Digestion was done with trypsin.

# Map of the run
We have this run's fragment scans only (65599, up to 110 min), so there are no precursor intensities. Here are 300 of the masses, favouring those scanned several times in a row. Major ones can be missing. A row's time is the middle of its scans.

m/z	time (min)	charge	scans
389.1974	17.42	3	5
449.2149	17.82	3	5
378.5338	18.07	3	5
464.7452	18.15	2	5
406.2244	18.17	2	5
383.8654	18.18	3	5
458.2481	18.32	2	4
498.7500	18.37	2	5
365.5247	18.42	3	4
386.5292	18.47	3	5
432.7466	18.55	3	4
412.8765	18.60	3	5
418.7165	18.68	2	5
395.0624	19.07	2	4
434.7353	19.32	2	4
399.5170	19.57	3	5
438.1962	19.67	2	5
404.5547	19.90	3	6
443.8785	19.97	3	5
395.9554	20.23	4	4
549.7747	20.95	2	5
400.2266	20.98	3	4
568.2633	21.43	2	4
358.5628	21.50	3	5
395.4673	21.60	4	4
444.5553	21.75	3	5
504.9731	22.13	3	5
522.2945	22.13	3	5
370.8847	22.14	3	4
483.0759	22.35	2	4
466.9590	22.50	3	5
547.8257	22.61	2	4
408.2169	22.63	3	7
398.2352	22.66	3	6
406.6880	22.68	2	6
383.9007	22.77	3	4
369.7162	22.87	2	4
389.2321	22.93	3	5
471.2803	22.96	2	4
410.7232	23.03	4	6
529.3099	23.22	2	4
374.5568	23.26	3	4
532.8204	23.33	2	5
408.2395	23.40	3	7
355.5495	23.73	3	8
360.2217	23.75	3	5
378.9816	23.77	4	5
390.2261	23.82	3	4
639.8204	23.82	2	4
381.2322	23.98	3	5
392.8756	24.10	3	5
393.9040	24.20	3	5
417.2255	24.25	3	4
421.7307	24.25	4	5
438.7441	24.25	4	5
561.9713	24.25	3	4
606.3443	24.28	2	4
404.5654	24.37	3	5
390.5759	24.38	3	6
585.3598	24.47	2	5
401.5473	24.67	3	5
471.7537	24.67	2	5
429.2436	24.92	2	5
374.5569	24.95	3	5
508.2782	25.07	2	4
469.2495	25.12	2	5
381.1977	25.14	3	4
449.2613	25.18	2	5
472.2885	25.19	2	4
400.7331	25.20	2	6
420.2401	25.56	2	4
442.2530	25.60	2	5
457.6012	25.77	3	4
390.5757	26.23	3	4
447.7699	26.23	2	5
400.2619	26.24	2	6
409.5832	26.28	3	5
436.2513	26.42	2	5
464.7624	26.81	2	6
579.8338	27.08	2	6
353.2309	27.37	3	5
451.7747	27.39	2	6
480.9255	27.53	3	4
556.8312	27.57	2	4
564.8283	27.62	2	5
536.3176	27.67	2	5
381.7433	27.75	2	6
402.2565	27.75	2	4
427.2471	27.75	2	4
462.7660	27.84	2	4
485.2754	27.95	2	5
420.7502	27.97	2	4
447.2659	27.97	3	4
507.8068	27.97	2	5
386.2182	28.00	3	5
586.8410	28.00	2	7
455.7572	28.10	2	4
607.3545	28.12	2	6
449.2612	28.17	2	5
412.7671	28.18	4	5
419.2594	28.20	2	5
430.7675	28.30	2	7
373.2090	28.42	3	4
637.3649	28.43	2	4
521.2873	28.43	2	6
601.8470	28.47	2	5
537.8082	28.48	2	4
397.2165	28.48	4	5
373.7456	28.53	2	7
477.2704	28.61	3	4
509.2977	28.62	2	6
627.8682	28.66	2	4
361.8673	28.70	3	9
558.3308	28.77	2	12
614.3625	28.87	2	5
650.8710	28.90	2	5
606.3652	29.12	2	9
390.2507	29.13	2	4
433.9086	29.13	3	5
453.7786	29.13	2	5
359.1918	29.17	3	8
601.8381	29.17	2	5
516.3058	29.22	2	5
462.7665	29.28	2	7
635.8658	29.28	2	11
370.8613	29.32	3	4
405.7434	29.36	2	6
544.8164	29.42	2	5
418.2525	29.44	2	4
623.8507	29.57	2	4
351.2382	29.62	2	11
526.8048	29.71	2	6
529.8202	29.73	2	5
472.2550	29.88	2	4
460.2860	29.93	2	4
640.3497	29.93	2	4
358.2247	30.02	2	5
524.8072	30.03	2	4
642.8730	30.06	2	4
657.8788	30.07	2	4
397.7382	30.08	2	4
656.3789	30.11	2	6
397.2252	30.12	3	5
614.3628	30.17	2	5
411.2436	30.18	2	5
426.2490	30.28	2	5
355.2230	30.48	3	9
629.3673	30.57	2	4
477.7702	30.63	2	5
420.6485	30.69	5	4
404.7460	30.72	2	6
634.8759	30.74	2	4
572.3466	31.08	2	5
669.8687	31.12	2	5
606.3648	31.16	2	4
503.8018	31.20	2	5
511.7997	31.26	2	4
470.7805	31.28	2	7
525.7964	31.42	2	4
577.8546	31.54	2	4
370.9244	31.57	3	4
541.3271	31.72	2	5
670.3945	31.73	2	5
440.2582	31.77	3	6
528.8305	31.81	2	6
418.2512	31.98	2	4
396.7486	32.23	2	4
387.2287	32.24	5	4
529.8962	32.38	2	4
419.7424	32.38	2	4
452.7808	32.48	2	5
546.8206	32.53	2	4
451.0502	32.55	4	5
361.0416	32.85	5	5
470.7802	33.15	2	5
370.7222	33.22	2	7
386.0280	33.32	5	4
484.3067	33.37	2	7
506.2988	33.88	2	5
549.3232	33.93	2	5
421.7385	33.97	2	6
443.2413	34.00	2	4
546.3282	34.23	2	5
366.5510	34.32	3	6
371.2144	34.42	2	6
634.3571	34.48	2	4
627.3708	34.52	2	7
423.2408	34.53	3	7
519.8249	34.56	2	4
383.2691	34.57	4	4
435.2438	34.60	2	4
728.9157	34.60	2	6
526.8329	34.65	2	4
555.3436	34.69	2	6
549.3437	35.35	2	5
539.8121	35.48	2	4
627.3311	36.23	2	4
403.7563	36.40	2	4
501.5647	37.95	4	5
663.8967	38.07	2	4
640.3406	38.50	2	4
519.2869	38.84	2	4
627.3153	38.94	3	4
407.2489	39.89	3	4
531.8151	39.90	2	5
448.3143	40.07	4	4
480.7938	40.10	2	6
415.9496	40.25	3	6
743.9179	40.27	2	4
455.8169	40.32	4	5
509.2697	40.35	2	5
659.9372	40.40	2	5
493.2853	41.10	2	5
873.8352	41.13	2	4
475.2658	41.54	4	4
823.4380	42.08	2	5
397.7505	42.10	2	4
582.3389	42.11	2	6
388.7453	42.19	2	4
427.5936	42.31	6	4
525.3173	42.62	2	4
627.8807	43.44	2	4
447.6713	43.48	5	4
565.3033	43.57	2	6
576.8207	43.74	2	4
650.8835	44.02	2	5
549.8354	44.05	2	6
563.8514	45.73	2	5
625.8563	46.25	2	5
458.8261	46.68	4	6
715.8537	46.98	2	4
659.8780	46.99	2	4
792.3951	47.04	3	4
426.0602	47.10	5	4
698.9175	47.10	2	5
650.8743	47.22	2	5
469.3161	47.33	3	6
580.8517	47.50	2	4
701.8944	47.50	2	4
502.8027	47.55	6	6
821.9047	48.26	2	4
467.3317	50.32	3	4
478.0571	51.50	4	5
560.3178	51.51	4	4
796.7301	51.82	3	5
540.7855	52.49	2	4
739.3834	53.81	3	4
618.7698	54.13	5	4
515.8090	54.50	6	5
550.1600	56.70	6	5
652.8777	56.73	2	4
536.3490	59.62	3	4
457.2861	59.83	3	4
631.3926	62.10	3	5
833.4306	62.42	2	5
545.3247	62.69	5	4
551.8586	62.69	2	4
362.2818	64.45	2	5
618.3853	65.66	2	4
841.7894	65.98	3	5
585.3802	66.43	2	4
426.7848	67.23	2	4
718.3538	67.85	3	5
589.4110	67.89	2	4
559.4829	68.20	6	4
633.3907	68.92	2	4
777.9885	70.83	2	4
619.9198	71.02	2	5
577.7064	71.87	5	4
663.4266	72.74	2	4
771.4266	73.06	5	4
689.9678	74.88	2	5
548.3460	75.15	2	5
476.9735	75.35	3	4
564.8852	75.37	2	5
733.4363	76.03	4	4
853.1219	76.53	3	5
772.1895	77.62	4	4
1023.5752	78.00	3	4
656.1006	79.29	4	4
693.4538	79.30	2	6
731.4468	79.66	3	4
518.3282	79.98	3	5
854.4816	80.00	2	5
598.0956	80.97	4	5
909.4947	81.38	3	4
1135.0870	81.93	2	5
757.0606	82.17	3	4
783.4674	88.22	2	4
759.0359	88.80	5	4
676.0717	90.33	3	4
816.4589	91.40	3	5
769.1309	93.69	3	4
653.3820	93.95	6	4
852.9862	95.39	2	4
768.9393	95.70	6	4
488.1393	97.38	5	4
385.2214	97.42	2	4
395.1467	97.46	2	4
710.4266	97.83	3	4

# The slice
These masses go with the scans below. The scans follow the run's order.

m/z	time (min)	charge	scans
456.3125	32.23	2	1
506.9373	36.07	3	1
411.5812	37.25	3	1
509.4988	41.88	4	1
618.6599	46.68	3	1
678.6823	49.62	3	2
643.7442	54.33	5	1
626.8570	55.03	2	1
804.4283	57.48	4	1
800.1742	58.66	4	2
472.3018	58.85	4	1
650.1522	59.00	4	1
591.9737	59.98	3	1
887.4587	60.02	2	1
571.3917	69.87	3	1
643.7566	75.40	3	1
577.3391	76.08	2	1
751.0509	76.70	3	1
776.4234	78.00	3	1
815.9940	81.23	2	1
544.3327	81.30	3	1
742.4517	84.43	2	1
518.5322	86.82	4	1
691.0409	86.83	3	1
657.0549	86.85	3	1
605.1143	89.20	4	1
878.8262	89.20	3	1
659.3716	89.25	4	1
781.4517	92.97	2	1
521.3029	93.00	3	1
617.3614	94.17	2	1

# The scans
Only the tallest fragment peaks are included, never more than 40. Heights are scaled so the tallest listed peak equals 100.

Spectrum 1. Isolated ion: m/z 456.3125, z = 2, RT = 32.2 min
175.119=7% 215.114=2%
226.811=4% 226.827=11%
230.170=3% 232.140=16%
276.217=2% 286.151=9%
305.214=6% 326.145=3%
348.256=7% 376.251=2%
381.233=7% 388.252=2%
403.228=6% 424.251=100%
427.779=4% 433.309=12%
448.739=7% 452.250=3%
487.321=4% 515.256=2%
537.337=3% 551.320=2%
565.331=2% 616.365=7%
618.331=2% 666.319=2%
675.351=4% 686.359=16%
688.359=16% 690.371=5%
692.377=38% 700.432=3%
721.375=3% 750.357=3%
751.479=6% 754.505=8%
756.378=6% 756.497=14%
Ions assigned: none
Proposed peptides: unidentified

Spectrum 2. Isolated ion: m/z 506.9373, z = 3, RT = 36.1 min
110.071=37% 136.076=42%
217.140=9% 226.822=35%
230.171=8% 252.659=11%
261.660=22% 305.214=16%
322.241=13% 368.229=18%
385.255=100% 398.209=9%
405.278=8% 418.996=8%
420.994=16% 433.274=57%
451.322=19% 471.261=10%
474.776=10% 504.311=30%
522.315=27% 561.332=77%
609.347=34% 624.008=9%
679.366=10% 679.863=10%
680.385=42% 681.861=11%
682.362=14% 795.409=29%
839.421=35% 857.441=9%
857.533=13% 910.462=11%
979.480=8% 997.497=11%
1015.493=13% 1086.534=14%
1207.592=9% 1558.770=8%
Ions assigned:
- y3, 385.255
- b3, 561.332
- b1, 433.274
- immonium Y, 136.076
- y6, 680.385
- immonium H, 110.071
- b5, 839.421
- y5, 609.347
- b2, 504.311
- y7, 795.409
- y4, 522.315
- y4²⁺, 261.660
- y3-NH3, 368.229
- whole tag, 305.214
- y10, 1086.534
- y9, 1015.493
- b7, 997.497
- b6, 910.462
- y7²⁺, 398.209
- a1, 405.278
- b7-H2O, 979.480
Proposed peptides:
1. (+304.21)-QAGYDASHPLR	high

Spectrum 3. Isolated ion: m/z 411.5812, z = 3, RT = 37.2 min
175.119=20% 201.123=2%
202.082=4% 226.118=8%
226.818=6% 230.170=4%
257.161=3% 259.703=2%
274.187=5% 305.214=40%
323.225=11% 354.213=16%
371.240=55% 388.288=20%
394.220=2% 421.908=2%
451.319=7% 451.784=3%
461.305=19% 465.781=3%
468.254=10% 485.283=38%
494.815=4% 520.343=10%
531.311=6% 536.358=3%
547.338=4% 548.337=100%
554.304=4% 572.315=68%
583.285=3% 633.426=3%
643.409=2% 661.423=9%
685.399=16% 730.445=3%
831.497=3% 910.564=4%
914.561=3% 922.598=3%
Ions assigned:
- b2, 548.337
- y5, 572.315
- y3, 371.240
- whole tag, 305.214
- y4, 485.283
- y1, 175.119
- y3-NH3, 354.213
- y6, 685.399
- a2, 520.343
- y4-NH3, 468.254
- b3, 661.423
- b2-NH3, 531.311
- y2, 274.187
- y5-H2O, 554.304
- int. SN, 202.082
- b4-H2O, 730.445
- a3, 633.426
- y2-NH3, 257.161
- b3-H2O, 643.409
- int. LS, 201.123
Proposed peptides:
1. DK(+304.21)LSNPVR	high

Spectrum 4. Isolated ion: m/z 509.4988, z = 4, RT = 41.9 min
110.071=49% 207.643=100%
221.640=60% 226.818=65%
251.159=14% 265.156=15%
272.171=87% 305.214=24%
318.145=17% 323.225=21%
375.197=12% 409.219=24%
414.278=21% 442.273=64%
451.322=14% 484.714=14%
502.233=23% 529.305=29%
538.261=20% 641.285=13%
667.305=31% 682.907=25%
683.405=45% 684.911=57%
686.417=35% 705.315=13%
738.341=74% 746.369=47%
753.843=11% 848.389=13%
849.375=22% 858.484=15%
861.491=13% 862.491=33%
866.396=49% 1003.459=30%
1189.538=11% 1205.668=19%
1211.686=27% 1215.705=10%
Ions assigned:
- y6, 738.341
- b1, 442.273
- b1²⁺, 221.640
- y7, 866.396
- immonium H, 110.071
- y5, 667.305
- y8, 1003.459
- b2, 529.305
- whole tag, 305.214
- y3, 409.219
- y8²⁺, 502.233
- y7-NH3, 849.375
- a1, 414.278
- y4, 538.261
- int. PGY, 318.145
- b2²⁺, 265.156
- y11²⁺, 705.315
- int. PGYWH, 641.285
- y7-H2O, 848.389
- y12²⁺, 753.843
- y9, 1189.538
Proposed peptides:
1. (+304.21)-HSPGYWHQAEEAYR	high

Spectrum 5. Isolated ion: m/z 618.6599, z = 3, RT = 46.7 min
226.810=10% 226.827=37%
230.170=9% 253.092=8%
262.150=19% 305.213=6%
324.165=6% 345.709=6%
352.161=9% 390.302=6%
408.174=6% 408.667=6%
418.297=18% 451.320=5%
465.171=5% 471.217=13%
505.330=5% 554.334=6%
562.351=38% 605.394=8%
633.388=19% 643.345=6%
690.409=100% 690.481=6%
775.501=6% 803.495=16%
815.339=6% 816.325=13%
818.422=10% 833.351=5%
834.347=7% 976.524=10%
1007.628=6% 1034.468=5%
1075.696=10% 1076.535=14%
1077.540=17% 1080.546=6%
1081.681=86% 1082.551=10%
Ions assigned:
- b5, 690.409
- b3, 562.351
- b4, 633.388
- b1, 418.297
- b6, 803.495
- y4, 471.217
- b13²⁺, 818.422
- int. VHD, 352.161
- a4, 605.394
- int. SHV, 324.165
- whole tag, 305.213
- a6, 775.501
- a1, 390.302
- b2, 505.330
Proposed peptides:
1. (+304.21)-ISGAGIQESHVHDVT	high

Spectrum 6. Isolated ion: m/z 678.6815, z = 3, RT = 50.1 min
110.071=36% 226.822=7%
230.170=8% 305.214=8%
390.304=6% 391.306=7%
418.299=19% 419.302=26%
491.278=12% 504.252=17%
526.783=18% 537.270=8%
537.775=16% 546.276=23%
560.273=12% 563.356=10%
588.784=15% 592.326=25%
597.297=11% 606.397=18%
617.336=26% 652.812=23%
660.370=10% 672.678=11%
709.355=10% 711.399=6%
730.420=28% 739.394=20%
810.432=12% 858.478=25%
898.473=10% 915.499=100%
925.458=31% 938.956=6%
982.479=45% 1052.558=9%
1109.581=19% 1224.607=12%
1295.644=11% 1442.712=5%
Ions assigned:
- y8, 915.499
- b7, 982.479
- immonium H, 110.071
- b6, 925.458
- y6, 730.420
- y5, 617.336
- b3, 592.326
- y7, 858.478
- b10²⁺, 652.812
- b4, 739.394
- y10, 1109.581
- y9²⁺, 526.783
- y4, 504.252
- b9²⁺, 588.784
- y11, 1224.607
- b8²⁺, 560.273
- b2, 491.278
- b5, 810.432
- precursor-H2O³⁺, 672.678
- y12, 1295.644
- y8-NH3, 898.473
- b11²⁺, 709.355
- y9, 1052.558
- whole tag, 305.214
- a4, 711.399
- y13, 1442.712
Proposed peptides:
1. (+304.21)-GETFADGHGQLLNTNR	high

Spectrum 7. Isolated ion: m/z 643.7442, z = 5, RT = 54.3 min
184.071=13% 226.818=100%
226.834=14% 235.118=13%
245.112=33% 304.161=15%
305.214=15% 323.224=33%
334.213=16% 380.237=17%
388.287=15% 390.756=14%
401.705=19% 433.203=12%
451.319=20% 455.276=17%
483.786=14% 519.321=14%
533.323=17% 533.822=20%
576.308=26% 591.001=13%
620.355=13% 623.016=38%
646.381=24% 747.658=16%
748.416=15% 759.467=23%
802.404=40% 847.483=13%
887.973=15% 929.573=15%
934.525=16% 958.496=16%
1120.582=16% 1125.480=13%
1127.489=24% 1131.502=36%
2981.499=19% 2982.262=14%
Ions assigned:
- y7, 802.404
- y14³⁺, 623.016
- y5, 576.308
- y7²⁺, 401.705
- y9, 958.496
- b15-NH3²⁺, 1120.582
- whole tag, 305.214
Proposed peptides:
1. (+304.21)-NNGSEVQSLDPHK(+304.21)IEGVPESNISR	low

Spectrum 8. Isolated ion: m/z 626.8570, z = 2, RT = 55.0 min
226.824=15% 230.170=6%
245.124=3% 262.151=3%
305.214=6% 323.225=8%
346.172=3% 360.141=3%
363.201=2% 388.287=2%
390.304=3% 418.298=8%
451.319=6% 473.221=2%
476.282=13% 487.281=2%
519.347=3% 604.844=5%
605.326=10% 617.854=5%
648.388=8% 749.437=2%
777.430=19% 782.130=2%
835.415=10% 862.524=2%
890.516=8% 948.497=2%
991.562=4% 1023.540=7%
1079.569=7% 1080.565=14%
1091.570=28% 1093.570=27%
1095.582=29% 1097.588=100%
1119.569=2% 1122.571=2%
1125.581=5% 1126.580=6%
Ions assigned:
- b4, 777.430
- y4, 476.282
- y5, 605.326
- y7, 835.415
- b1, 418.298
- b3, 648.388
- b5, 890.516
- whole tag, 305.214
- precursor-H2O²⁺, 617.854
- b6, 991.562
- a1, 390.304
- y2-NH3, 245.124
- y3-NH3, 346.172
- int. TEE, 360.141
- y2, 262.151
- b2, 519.347
- a4, 749.437
- a5, 862.524
- int. TEEL, 473.221
- y3, 363.201
Proposed peptides:
1. (+304.21)-LTEELTSR	high

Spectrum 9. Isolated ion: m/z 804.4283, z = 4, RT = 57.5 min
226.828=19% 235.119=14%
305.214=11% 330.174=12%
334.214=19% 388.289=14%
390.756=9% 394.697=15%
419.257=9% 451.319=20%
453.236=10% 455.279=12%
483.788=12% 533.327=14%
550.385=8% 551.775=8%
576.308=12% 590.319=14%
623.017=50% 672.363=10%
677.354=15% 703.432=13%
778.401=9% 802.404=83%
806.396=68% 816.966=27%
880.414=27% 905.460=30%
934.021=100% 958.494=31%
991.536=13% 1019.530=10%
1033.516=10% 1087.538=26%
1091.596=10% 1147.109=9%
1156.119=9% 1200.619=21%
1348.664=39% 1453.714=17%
Ions assigned:
- y14²⁺, 934.021
- y7, 802.404
- b5, 806.396
- y14³⁺, 623.017
- b10, 1348.664
- y9, 958.494
- b6, 905.460
- y12²⁺, 816.966
- y10, 1087.538
- y11, 1200.619
- b4, 677.354
- int. PH, 235.119
- b3, 590.319
- y15²⁺, 991.536
- y5, 576.308
- whole tag, 305.214
- b13³⁺, 672.363
- y17²⁺, 1091.596
- b7, 1033.516
- a5, 778.401
- b1, 419.257
- y18-NH3²⁺, 1147.109
Proposed peptides:
1. (+304.21)-NNGSEVQSLDPHK(+304.21)IEGVPESNISR	high

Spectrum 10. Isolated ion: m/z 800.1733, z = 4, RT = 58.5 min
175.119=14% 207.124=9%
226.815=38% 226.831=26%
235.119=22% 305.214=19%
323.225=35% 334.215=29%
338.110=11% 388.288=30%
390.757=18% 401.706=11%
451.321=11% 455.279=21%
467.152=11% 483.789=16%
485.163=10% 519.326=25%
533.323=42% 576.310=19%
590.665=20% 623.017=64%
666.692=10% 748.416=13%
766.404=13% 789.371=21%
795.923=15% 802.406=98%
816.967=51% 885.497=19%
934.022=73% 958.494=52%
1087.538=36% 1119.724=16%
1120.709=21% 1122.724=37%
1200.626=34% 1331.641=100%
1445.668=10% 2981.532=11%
Ions assigned:
- b10, 1331.641
- y7, 802.406
- y14²⁺, 934.022
- y14³⁺, 623.017
- y9, 958.494
- y12²⁺, 816.967
- y10, 1087.538
- y11, 1200.626
- int. PH, 235.119
- b5, 789.371
- y13³⁺, 590.665
- whole tag, 305.214
- y13²⁺, 885.497
- y5, 576.310
- precursor-NH3⁴⁺, 795.923
- y1, 175.119
- b16³⁺, 766.404
- y7²⁺, 401.706
- b13³⁺, 666.692
- int. PH-CO, 207.124
Proposed peptides:
1. (+304.21)-N(-17.03)NGSEVQSLDPHK(+304.21)IEGVPESNISR	very low
2. (+304.21)-NN(-17.03)GSEVQSLDPHK(+304.21)IEGVPESNISR	very low
The site of the modification is ambiguous.

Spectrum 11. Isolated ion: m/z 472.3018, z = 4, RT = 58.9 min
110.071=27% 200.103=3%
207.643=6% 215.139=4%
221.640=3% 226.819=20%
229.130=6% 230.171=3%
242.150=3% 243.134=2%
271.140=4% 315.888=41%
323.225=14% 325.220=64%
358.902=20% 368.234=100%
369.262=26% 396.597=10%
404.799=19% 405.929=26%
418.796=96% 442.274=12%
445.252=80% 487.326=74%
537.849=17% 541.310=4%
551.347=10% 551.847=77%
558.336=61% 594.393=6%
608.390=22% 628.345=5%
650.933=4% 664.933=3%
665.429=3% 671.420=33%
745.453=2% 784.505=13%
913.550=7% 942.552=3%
Ions assigned:
- b4³⁺, 368.234
- b2²⁺, 418.796
- y5, 445.252
- b4²⁺, 551.847
- b3²⁺, 487.326
- b3³⁺, 325.220
- y6, 558.336
- y7, 671.420
- immonium H, 110.071
- b1²⁺, 369.262
- b5³⁺, 405.929
- b5²⁺, 608.390
- y8, 784.505
- y9, 913.550
- y2-NH3, 229.130
- y6-NH3, 541.310
- int. EL-CO, 215.139
- int. GAAA, 271.140
- b6²⁺ 13C, 665.429
- int. GAA, 200.103
- b6²⁺, 664.933
- int. LGA, 242.150
- int. EL, 243.134
Proposed peptides:
1. (+304.21)-K(+304.21)VHELLLGAAAR	high

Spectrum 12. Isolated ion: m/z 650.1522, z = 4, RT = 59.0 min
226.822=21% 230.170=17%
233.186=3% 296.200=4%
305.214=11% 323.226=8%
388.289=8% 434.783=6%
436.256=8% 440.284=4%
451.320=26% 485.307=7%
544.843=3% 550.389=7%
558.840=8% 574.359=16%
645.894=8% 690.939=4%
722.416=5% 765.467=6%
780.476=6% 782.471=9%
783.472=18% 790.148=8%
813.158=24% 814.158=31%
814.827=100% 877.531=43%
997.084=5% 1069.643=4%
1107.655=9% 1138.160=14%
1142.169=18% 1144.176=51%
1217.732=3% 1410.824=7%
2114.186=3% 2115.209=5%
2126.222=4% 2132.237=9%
Ions assigned:
- y5, 877.531
- y1, 451.320
- b7³⁺, 574.359
- whole tag, 305.214
- int. K(+304.21)TFT, 782.471
- b1, 436.256
- b4²⁺, 558.840
- precursor-NH3⁴⁺, 645.894
- y2, 550.389
- b3²⁺, 485.307
- y4, 780.476
- b2²⁺, 434.783
- y7²⁺, 690.939
- b5, 1217.732
Proposed peptides:
1. (+304.21)-MK(+304.21)TFTAK(+304.21)PETVK(+304.21)	high

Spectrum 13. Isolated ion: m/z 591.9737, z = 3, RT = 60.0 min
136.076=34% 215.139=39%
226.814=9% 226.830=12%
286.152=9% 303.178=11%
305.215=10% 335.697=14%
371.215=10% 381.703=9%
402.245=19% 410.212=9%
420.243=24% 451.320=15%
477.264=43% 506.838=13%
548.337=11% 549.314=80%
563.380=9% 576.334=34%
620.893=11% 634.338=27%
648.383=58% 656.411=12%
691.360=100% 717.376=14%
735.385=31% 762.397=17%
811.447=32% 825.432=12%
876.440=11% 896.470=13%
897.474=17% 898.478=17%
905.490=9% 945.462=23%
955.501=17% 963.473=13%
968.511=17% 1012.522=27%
Ions assigned:
- b4, 691.360
- y4, 549.314
- y5, 648.383
- b2, 477.264
- immonium Y, 136.076
- b3, 576.334
- y6, 811.447
- y9, 1012.522
- b1, 420.243
- b8-H2O, 945.462
- y3, 402.245
- b5, 762.397
- y8, 955.501
- y7, 898.478
- b8, 963.473
- b7, 876.440
- y2, 303.178
- a3, 548.337
- whole tag, 305.215
- y2-NH3, 286.152
Proposed peptides:
1. (+304.21)-DGVDAGGSYVFVQR	high

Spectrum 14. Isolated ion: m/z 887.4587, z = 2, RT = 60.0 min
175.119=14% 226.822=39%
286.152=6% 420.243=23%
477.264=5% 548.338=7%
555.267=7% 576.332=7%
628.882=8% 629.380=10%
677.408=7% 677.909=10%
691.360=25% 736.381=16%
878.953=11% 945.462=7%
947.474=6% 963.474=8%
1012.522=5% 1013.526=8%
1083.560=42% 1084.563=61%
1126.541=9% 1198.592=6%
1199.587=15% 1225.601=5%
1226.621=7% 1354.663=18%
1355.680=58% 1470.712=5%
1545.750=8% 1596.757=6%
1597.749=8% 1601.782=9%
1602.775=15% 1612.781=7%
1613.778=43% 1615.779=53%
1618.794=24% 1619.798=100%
Same neutral mass as scan 13, at another charge and at about the same time. Recurring here: that scan's b1, b2, b3, b4, b8 and y9.
Ions assigned:
- y10, 1083.560
- b4, 691.360
- b1, 420.243
- y1, 175.119
- precursor-NH3²⁺, 878.953
- b9, 1126.541
- b8, 963.474
- a3, 548.338
- b3, 576.332
- b8-H2O, 945.462
- y2-NH3, 286.152
- y11, 1198.592
- y9, 1012.522
- b2, 477.264
- b10, 1225.601
Proposed peptides:
1. (+304.21)-DGVDAGGSYVFVQR	high

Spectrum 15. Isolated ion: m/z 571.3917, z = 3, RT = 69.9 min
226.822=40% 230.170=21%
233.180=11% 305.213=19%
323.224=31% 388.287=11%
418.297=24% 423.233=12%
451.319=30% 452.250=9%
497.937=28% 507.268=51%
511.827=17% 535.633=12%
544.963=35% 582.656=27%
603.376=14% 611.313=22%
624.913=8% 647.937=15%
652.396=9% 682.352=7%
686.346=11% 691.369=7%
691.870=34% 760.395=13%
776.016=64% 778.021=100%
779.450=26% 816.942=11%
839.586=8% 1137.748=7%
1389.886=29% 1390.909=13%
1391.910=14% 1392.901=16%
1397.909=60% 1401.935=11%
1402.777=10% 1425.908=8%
Ions assigned:
- y1, 451.319
- b1, 418.297
- whole tag, 305.213
- y6²⁺, 647.937
- b3, 603.376
Proposed peptides:
1. (+304.21)-LNAILK(+304.21)K(+304.21)	fairly high

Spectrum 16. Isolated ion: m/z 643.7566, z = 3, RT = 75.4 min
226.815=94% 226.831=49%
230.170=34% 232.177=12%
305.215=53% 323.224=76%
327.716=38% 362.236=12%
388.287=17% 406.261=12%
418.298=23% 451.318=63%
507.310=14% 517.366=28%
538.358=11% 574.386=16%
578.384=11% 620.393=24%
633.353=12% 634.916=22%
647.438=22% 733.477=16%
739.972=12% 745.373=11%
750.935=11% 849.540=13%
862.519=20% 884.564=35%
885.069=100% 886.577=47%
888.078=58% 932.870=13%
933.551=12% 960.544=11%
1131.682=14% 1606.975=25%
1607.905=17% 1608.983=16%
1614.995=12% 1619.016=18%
Ions assigned:
- y1, 451.318
- whole tag, 305.215
- b3, 620.393
- b5, 862.519
- b4, 733.477
- b2, 507.310
- b8²⁺, 739.972
- b1, 406.261
- b6, 933.551
Proposed peptides:
1. (+304.21)-TTLIEALK(+304.21)K(+304.21)	high

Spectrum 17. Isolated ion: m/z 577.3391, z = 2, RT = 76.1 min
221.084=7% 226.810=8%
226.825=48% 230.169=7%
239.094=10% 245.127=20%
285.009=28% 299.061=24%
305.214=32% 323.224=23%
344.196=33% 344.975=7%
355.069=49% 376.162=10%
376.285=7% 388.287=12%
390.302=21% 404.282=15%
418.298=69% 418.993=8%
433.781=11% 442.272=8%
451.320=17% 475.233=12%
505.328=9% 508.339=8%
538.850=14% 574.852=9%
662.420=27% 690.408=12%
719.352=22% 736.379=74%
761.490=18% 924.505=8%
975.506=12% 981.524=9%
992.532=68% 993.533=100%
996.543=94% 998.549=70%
Ions assigned:
- y6, 736.379
- b1, 418.298
- int. PFV, 344.196
- whole tag, 305.214
- b3, 662.420
- y6-NH3, 719.352
- a1, 390.302
- y2-NH3, 245.127
- b4, 761.490
- y4-NH3, 475.233
- y3-NH3, 376.162
Proposed peptides:
1. (+304.21)-IPFVMSR	very low

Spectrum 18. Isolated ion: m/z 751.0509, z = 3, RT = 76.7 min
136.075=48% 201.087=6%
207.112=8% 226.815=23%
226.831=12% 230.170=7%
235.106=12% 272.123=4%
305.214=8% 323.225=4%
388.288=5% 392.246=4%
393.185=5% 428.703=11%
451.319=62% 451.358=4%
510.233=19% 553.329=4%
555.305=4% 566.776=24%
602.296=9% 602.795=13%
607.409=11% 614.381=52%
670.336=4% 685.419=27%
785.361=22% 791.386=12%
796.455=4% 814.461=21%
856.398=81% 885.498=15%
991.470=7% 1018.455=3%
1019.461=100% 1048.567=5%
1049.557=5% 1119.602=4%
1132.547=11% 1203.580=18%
Ions assigned:
- b6, 1019.461
- b5, 856.398
- y1, 451.319
- y2, 614.381
- immonium Y, 136.075
- y3, 685.419
- b4, 785.361
- y4, 814.461
- b8, 1203.580
- y5, 885.498
- int. AY, 235.106
- b7, 1132.547
- whole tag, 305.214
- int. AY-CO, 207.112
- a6, 991.470
- int. AE, 201.087
- y6, 1048.567
- y7, 1119.602
- y4-H2O, 796.455
- b3, 670.336
- b2, 555.305
- int. AEA, 272.123
- b1, 392.246
Proposed peptides:
1. (+304.21)-SYDDAYIAYAEAYK(+304.21)	high

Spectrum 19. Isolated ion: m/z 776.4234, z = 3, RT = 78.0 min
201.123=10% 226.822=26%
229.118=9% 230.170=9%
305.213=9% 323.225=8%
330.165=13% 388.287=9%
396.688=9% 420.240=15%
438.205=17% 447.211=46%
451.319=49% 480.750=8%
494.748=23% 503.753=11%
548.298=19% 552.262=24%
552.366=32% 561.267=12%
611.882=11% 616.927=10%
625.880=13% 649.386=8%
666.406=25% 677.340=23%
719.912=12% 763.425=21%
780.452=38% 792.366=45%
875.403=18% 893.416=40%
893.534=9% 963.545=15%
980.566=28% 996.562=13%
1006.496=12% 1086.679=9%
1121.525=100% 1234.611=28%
Ions assigned:
- b7, 1121.525
- y1, 451.319
- b4, 792.366
- b5, 893.416
- y4, 780.452
- y2, 552.366
- y6, 980.566
- b8, 1234.611
- y3, 666.406
- b3, 677.340
- y4-NH3, 763.425
- b2, 548.298
- b5-H2O, 875.403
- b1, 420.240
- y6-NH3, 963.545
- int. DTL, 330.165
- b6, 1006.496
- int. IS, 201.123
- y5, 893.534
- int. LD, 229.118
- whole tag, 305.213
- y3-NH3, 649.386
Proposed peptides:
1. (+304.21)-DQEDTLDLISLNNTK(+304.21)	high

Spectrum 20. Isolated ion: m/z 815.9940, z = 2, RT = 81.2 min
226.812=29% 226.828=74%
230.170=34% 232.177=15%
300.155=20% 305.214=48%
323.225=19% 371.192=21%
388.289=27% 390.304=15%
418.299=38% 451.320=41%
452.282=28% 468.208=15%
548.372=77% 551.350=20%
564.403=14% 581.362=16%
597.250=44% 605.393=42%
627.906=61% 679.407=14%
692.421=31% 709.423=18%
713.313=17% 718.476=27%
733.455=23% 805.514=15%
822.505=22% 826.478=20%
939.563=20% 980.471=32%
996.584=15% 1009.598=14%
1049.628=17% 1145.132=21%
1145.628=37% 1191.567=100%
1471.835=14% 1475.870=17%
Ions assigned:
- y2, 548.372
- whole tag, 305.214
- y1, 451.320
- y4, 692.421
- b1, 452.282
- b5, 826.478
- b2, 551.350
- b6, 939.563
- y5, 805.514
- b7, 996.584
- y7, 1009.598
- b4, 679.407
Proposed peptides:
1. (+304.21)-FVAGFIGSPK(+304.21)	high

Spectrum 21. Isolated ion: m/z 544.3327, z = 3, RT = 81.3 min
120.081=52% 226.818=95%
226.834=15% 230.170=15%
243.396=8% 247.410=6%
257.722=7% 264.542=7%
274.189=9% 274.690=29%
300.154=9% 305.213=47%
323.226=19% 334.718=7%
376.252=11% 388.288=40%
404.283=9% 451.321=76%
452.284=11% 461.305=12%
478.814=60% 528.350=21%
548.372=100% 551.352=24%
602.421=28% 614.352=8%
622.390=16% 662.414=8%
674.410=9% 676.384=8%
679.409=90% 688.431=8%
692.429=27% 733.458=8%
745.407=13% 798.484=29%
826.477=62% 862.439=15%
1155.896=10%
Same neutral mass as scan 20, at another charge and at about the same time. Recurring here: that scan's b1, b2, b4, b5, y1, y2 and y4.
Ions assigned:
- y2, 548.372
- b4, 679.409
- y1, 451.321
- b5, 826.477
- immonium F, 120.081
- whole tag, 305.213
- y2²⁺, 274.690
- a5, 798.484
- y4, 692.429
- b2, 551.352
- b3, 622.390
- b1, 452.284
- y4-H2O, 674.410
Proposed peptides:
1. (+304.21)-FVAGFIGSPK(+304.21)	high

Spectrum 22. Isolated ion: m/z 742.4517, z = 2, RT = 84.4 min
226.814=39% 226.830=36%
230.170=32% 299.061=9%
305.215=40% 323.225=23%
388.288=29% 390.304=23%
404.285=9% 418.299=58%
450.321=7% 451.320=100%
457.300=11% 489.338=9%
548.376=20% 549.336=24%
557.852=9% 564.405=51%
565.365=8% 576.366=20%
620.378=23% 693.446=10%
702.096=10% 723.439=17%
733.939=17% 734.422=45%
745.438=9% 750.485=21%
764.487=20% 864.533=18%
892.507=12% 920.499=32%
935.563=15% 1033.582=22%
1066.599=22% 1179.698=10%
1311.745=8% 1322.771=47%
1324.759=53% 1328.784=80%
Ions assigned:
- y1, 451.320
- b1, 418.299
- y2, 564.405
- b4, 734.422
- whole tag, 305.215
- b5, 920.499
- b2, 549.336
- b3, 620.378
- a1, 390.304
- b6, 1033.582
- y6, 1066.599
- y3, 750.485
- y4, 864.533
- precursor-NH3²⁺, 733.939
- y5, 935.563
- a5, 892.507
Proposed peptides:
1. (+304.21)-LMANWLK(+304.21)	high

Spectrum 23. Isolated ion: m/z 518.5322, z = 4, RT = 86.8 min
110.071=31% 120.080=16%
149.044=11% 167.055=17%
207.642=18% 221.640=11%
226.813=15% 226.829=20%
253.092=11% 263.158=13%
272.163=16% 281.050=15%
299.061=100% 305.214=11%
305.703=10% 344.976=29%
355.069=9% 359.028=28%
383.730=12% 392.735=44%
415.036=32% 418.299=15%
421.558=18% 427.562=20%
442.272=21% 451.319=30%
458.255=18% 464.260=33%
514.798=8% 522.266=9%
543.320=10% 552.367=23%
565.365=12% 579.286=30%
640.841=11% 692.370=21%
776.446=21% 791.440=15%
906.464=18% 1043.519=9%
Ions assigned:
- b4²⁺, 392.735
- y4, 464.260
- immonium H, 110.071
- y5, 579.286
- y6, 692.370
- b1, 442.272
- b8³⁺, 427.562
- b5²⁺, 458.255
- y8, 906.464
- immonium F, 120.080
- b2²⁺, 272.163
- y7, 791.440
- b2-H2O²⁺, 263.158
- b4-H2O²⁺, 383.730
- b1²⁺, 221.640
- b8²⁺, 640.841
- whole tag, 305.214
- int. HD, 253.092
- b2, 543.320
- y9, 1043.519
- y9²⁺, 522.266
- b6²⁺, 514.798
Proposed peptides:
1. (+304.21)-HTIQMLHDVLDAFAR	high

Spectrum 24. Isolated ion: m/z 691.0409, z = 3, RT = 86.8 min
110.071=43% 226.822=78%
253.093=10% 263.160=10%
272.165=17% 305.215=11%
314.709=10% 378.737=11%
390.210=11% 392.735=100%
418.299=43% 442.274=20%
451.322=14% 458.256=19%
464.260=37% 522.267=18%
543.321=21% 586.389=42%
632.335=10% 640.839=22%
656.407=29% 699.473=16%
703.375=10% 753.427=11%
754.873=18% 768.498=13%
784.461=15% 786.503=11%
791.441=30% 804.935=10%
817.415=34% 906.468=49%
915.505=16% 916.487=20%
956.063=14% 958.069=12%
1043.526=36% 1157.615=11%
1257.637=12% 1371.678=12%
Same neutral mass as scan 23, at another charge and at about the same time. The peaks in common include scan 23's b4²⁺, b5²⁺, b8²⁺, y4, y7, y8, y9 and y9²⁺.
Ions assigned:
- b4²⁺, 392.735
- y8, 906.468
- immonium H, 110.071
- y4, 464.260
- y9, 1043.526
- y7, 791.441
- b3, 656.407
- b8²⁺, 640.839
- b2, 543.321
- b1, 442.274
- b5²⁺, 458.256
- y9²⁺, 522.267
- b2²⁺, 272.165
- b5, 915.505
- b4, 784.461
- whole tag, 305.215
- b2-H2O²⁺, 263.160
- int. HD, 253.093
Proposed peptides:
1. (+304.21)-HTIQMLHDVLDAFAR	high
Probably co-isolated: (+304.21)-LPALSLGLWHNFGHVNALESQR [z=4] - y3 390.210, b3 586.389, y5 632.335, b4 699.473, y6 703.375, b5 786.503, y7 817.415, y8 916.487, y11 1257.637, y12 1371.678

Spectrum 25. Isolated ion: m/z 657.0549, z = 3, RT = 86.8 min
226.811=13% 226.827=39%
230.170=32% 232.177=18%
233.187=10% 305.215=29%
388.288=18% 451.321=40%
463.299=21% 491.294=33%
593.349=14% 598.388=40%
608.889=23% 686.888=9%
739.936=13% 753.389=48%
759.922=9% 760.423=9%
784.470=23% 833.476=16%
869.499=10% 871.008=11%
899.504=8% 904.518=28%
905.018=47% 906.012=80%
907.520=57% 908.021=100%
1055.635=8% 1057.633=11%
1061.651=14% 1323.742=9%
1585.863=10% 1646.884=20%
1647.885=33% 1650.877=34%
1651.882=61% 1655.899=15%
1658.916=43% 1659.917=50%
Ions assigned:
- b3, 753.389
- y1, 451.321
- y2, 598.388
- b1, 491.294
- whole tag, 305.215
- y4²⁺, 608.889
- y3, 784.470
- a1, 463.299
- b4²⁺, 593.349
- y6²⁺, 739.936
- b6²⁺ 13C, 760.423
- b6²⁺, 759.922
Proposed peptides:
1. (+304.21)-WFDK(+304.21)WFK(+304.21)	high

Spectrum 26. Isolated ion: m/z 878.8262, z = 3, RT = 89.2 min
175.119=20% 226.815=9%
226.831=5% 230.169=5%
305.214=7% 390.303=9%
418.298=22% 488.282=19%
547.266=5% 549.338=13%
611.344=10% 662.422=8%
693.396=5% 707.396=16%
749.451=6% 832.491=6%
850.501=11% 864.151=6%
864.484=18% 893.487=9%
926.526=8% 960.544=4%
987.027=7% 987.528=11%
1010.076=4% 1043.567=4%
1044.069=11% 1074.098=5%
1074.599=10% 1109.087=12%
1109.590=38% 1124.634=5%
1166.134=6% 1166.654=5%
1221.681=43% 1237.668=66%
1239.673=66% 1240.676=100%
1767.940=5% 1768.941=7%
Ions assigned:
- b8-H2O 13C, 1240.676
- b8-H2O, 1239.673
- y11, 1221.681
- b1, 418.298
- y1, 175.119
- y4, 488.282
- b9²⁺, 707.396
- b2, 549.338
- y19²⁺, 1109.087
- y17²⁺ 13C, 987.528
- b5, 850.501
- b16²⁺ 13C, 1074.599
- y11²⁺, 611.344
- a1, 390.303
- b3, 662.422
- y8, 926.526
- y15-NH3 13C, 1768.941
- y17²⁺, 987.027
- whole tag, 305.214
- b5-H2O, 832.491
- b4, 749.451
- y15-NH3, 1767.940
- b16²⁺, 1074.098
- y10, 1124.634
- y18²⁺, 1043.567
Proposed peptides:
1. (+304.21)-IMISTPYFRPPTPIVEALER	high

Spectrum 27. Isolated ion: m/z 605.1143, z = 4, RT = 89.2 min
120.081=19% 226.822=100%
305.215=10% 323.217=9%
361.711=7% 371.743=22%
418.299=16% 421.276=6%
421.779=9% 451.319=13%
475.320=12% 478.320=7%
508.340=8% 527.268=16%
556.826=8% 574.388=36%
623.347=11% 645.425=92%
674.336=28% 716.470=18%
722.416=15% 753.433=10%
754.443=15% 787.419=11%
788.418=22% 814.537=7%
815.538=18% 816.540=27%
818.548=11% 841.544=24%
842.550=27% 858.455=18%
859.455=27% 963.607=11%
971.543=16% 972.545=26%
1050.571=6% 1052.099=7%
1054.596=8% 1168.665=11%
Ions assigned: none
Proposed peptides: unassigned
Part of the spectrum fits: (+304.21)-LGVAPVLALFSHQR [z=3] - b2 475.320, y4 527.268, b3 574.388, b4 645.425, y5 674.336, y6 787.419, b6 841.544, y7 858.455, y8 971.543

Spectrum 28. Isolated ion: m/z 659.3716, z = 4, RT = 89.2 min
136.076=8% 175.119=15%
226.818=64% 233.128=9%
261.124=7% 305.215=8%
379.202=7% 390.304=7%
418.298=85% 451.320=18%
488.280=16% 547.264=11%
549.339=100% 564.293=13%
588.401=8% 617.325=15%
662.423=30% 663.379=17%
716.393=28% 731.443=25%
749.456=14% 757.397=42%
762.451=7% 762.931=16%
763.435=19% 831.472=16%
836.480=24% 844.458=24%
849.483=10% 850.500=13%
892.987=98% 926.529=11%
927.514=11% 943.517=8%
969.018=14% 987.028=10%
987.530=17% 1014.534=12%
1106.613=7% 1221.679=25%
The same neutral mass as scan 26, in a different charge state and at about the same time. The peaks in common include that scan's b3, b4, b5, y1, y4, y8, y11 and y17²⁺.
Ions assigned:
- b2, 549.339
- y15²⁺, 892.987
- b1, 418.298
- b3, 662.423
- y6, 716.393
- y11, 1221.679
- b4-H2O, 731.443
- y14²⁺, 844.458
- y13²⁺ 13C, 763.435
- y17²⁺ 13C, 987.530
- y4, 488.280
- y13²⁺, 762.931
- y1, 175.119
- y5, 617.325
- b4, 749.456
- int. PYFR, 564.293
- b5, 850.500
- y8, 926.529
- y17²⁺, 987.028
- int. PY-CO, 233.128
- whole tag, 305.215
- immonium Y, 136.076
- y16²⁺, 943.517
- int. PY, 261.124
- a1, 390.304
- y10-H2O, 1106.613
Proposed peptides:
1. (+304.21)-IMISTPYFRPPTPIVEALER	high

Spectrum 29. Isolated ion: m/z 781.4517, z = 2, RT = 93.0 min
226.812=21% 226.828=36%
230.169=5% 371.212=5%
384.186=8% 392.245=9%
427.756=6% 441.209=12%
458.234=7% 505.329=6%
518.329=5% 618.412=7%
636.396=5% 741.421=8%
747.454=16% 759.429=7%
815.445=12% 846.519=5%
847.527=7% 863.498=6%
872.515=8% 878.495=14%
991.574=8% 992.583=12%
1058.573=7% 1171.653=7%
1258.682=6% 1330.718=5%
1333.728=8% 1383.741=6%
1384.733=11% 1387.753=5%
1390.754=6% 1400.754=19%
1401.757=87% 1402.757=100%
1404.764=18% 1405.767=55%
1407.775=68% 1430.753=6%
Ions assigned:
- b4, 747.454
- b5, 878.495
- y7, 815.445
- y4-NH3, 441.209
- b1, 392.245
- b6, 991.574
- y3-NH3, 384.186
- y4, 458.234
- b3, 618.412
- b2, 505.329
Proposed peptides:
1. (+304.21)-SLLEMILGPER	high

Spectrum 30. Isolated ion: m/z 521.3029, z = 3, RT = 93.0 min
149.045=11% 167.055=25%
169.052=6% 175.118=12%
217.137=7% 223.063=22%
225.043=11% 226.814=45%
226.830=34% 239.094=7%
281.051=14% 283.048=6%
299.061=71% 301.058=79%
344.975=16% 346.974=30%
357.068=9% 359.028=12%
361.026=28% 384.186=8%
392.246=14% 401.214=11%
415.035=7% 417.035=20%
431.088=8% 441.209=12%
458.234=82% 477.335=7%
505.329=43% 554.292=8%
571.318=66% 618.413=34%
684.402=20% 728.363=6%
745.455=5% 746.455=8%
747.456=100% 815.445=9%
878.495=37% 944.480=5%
Same neutral mass as scan 29, at another charge and at about the same time. Shared peaks include that scan's b1, b2, b3, b4, b5, y4 and y7.
Ions assigned:
- b4, 747.456
- y4, 458.234
- y5, 571.318
- b2, 505.329
- b5, 878.495
- b3, 618.413
- y6, 684.402
- b1, 392.246
- y1, 175.118
- y4-NH3, 441.209
- y3, 401.214
- y7, 815.445
- y5-NH3, 554.292
- y3-NH3, 384.186
- a2, 477.335
- y8, 944.480
Proposed peptides:
1. (+304.21)-SLLEMILGPER	high

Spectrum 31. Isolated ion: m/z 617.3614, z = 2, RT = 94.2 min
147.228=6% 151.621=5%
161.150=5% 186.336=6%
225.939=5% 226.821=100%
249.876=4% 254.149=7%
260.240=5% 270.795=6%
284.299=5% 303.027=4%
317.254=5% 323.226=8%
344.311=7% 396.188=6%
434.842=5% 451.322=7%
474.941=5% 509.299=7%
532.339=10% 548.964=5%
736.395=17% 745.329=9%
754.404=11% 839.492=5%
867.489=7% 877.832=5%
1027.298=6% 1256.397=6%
Ions assigned: none
Proposed peptides: not identified

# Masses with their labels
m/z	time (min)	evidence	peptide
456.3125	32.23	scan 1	no label
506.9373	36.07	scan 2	(+304.21)-QAGYDASHPLR
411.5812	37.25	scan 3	DK(+304.21)LSNPVR
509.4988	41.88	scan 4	(+304.21)-HSPGYWHQAEEAYR
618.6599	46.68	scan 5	(+304.21)-ISGAGIQESHVHDVT
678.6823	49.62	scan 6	(+304.21)-GETFADGHGQLLNTNR
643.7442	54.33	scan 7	(+304.21)-NNGSEVQSLDPHK(+304.21)IEGVPESNISR (uncertain)
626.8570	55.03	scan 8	(+304.21)-LTEELTSR
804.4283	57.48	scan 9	(+304.21)-NNGSEVQSLDPHK(+304.21)IEGVPESNISR
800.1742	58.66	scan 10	(+304.21)-N(-17.03)NGSEVQSLDPHK(+304.21)IEGVPESNISR (only a guess)
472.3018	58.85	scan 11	(+304.21)-K(+304.21)VHELLLGAAAR
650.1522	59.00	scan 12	(+304.21)-MK(+304.21)TFTAK(+304.21)PETVK(+304.21)
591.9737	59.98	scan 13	(+304.21)-DGVDAGGSYVFVQR
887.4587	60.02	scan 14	(+304.21)-DGVDAGGSYVFVQR
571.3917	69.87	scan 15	(+304.21)-LNAILK(+304.21)K(+304.21)
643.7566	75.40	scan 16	(+304.21)-TTLIEALK(+304.21)K(+304.21)
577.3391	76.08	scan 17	(+304.21)-IPFVMSR (only a guess)
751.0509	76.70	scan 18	(+304.21)-SYDDAYIAYAEAYK(+304.21)
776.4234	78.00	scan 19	(+304.21)-DQEDTLDLISLNNTK(+304.21)
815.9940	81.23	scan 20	(+304.21)-FVAGFIGSPK(+304.21)
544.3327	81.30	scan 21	(+304.21)-FVAGFIGSPK(+304.21)
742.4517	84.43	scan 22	(+304.21)-LMANWLK(+304.21)
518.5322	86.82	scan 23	(+304.21)-HTIQMLHDVLDAFAR
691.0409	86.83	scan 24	(+304.21)-HTIQMLHDVLDAFAR
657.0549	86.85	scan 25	(+304.21)-WFDK(+304.21)WFK(+304.21)
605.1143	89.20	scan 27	no label
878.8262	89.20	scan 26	(+304.21)-IMISTPYFRPPTPIVEALER
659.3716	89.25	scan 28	(+304.21)-IMISTPYFRPPTPIVEALER
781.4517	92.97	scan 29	(+304.21)-SLLEMILGPER
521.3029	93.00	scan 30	(+304.21)-SLLEMILGPER
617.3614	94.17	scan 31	no label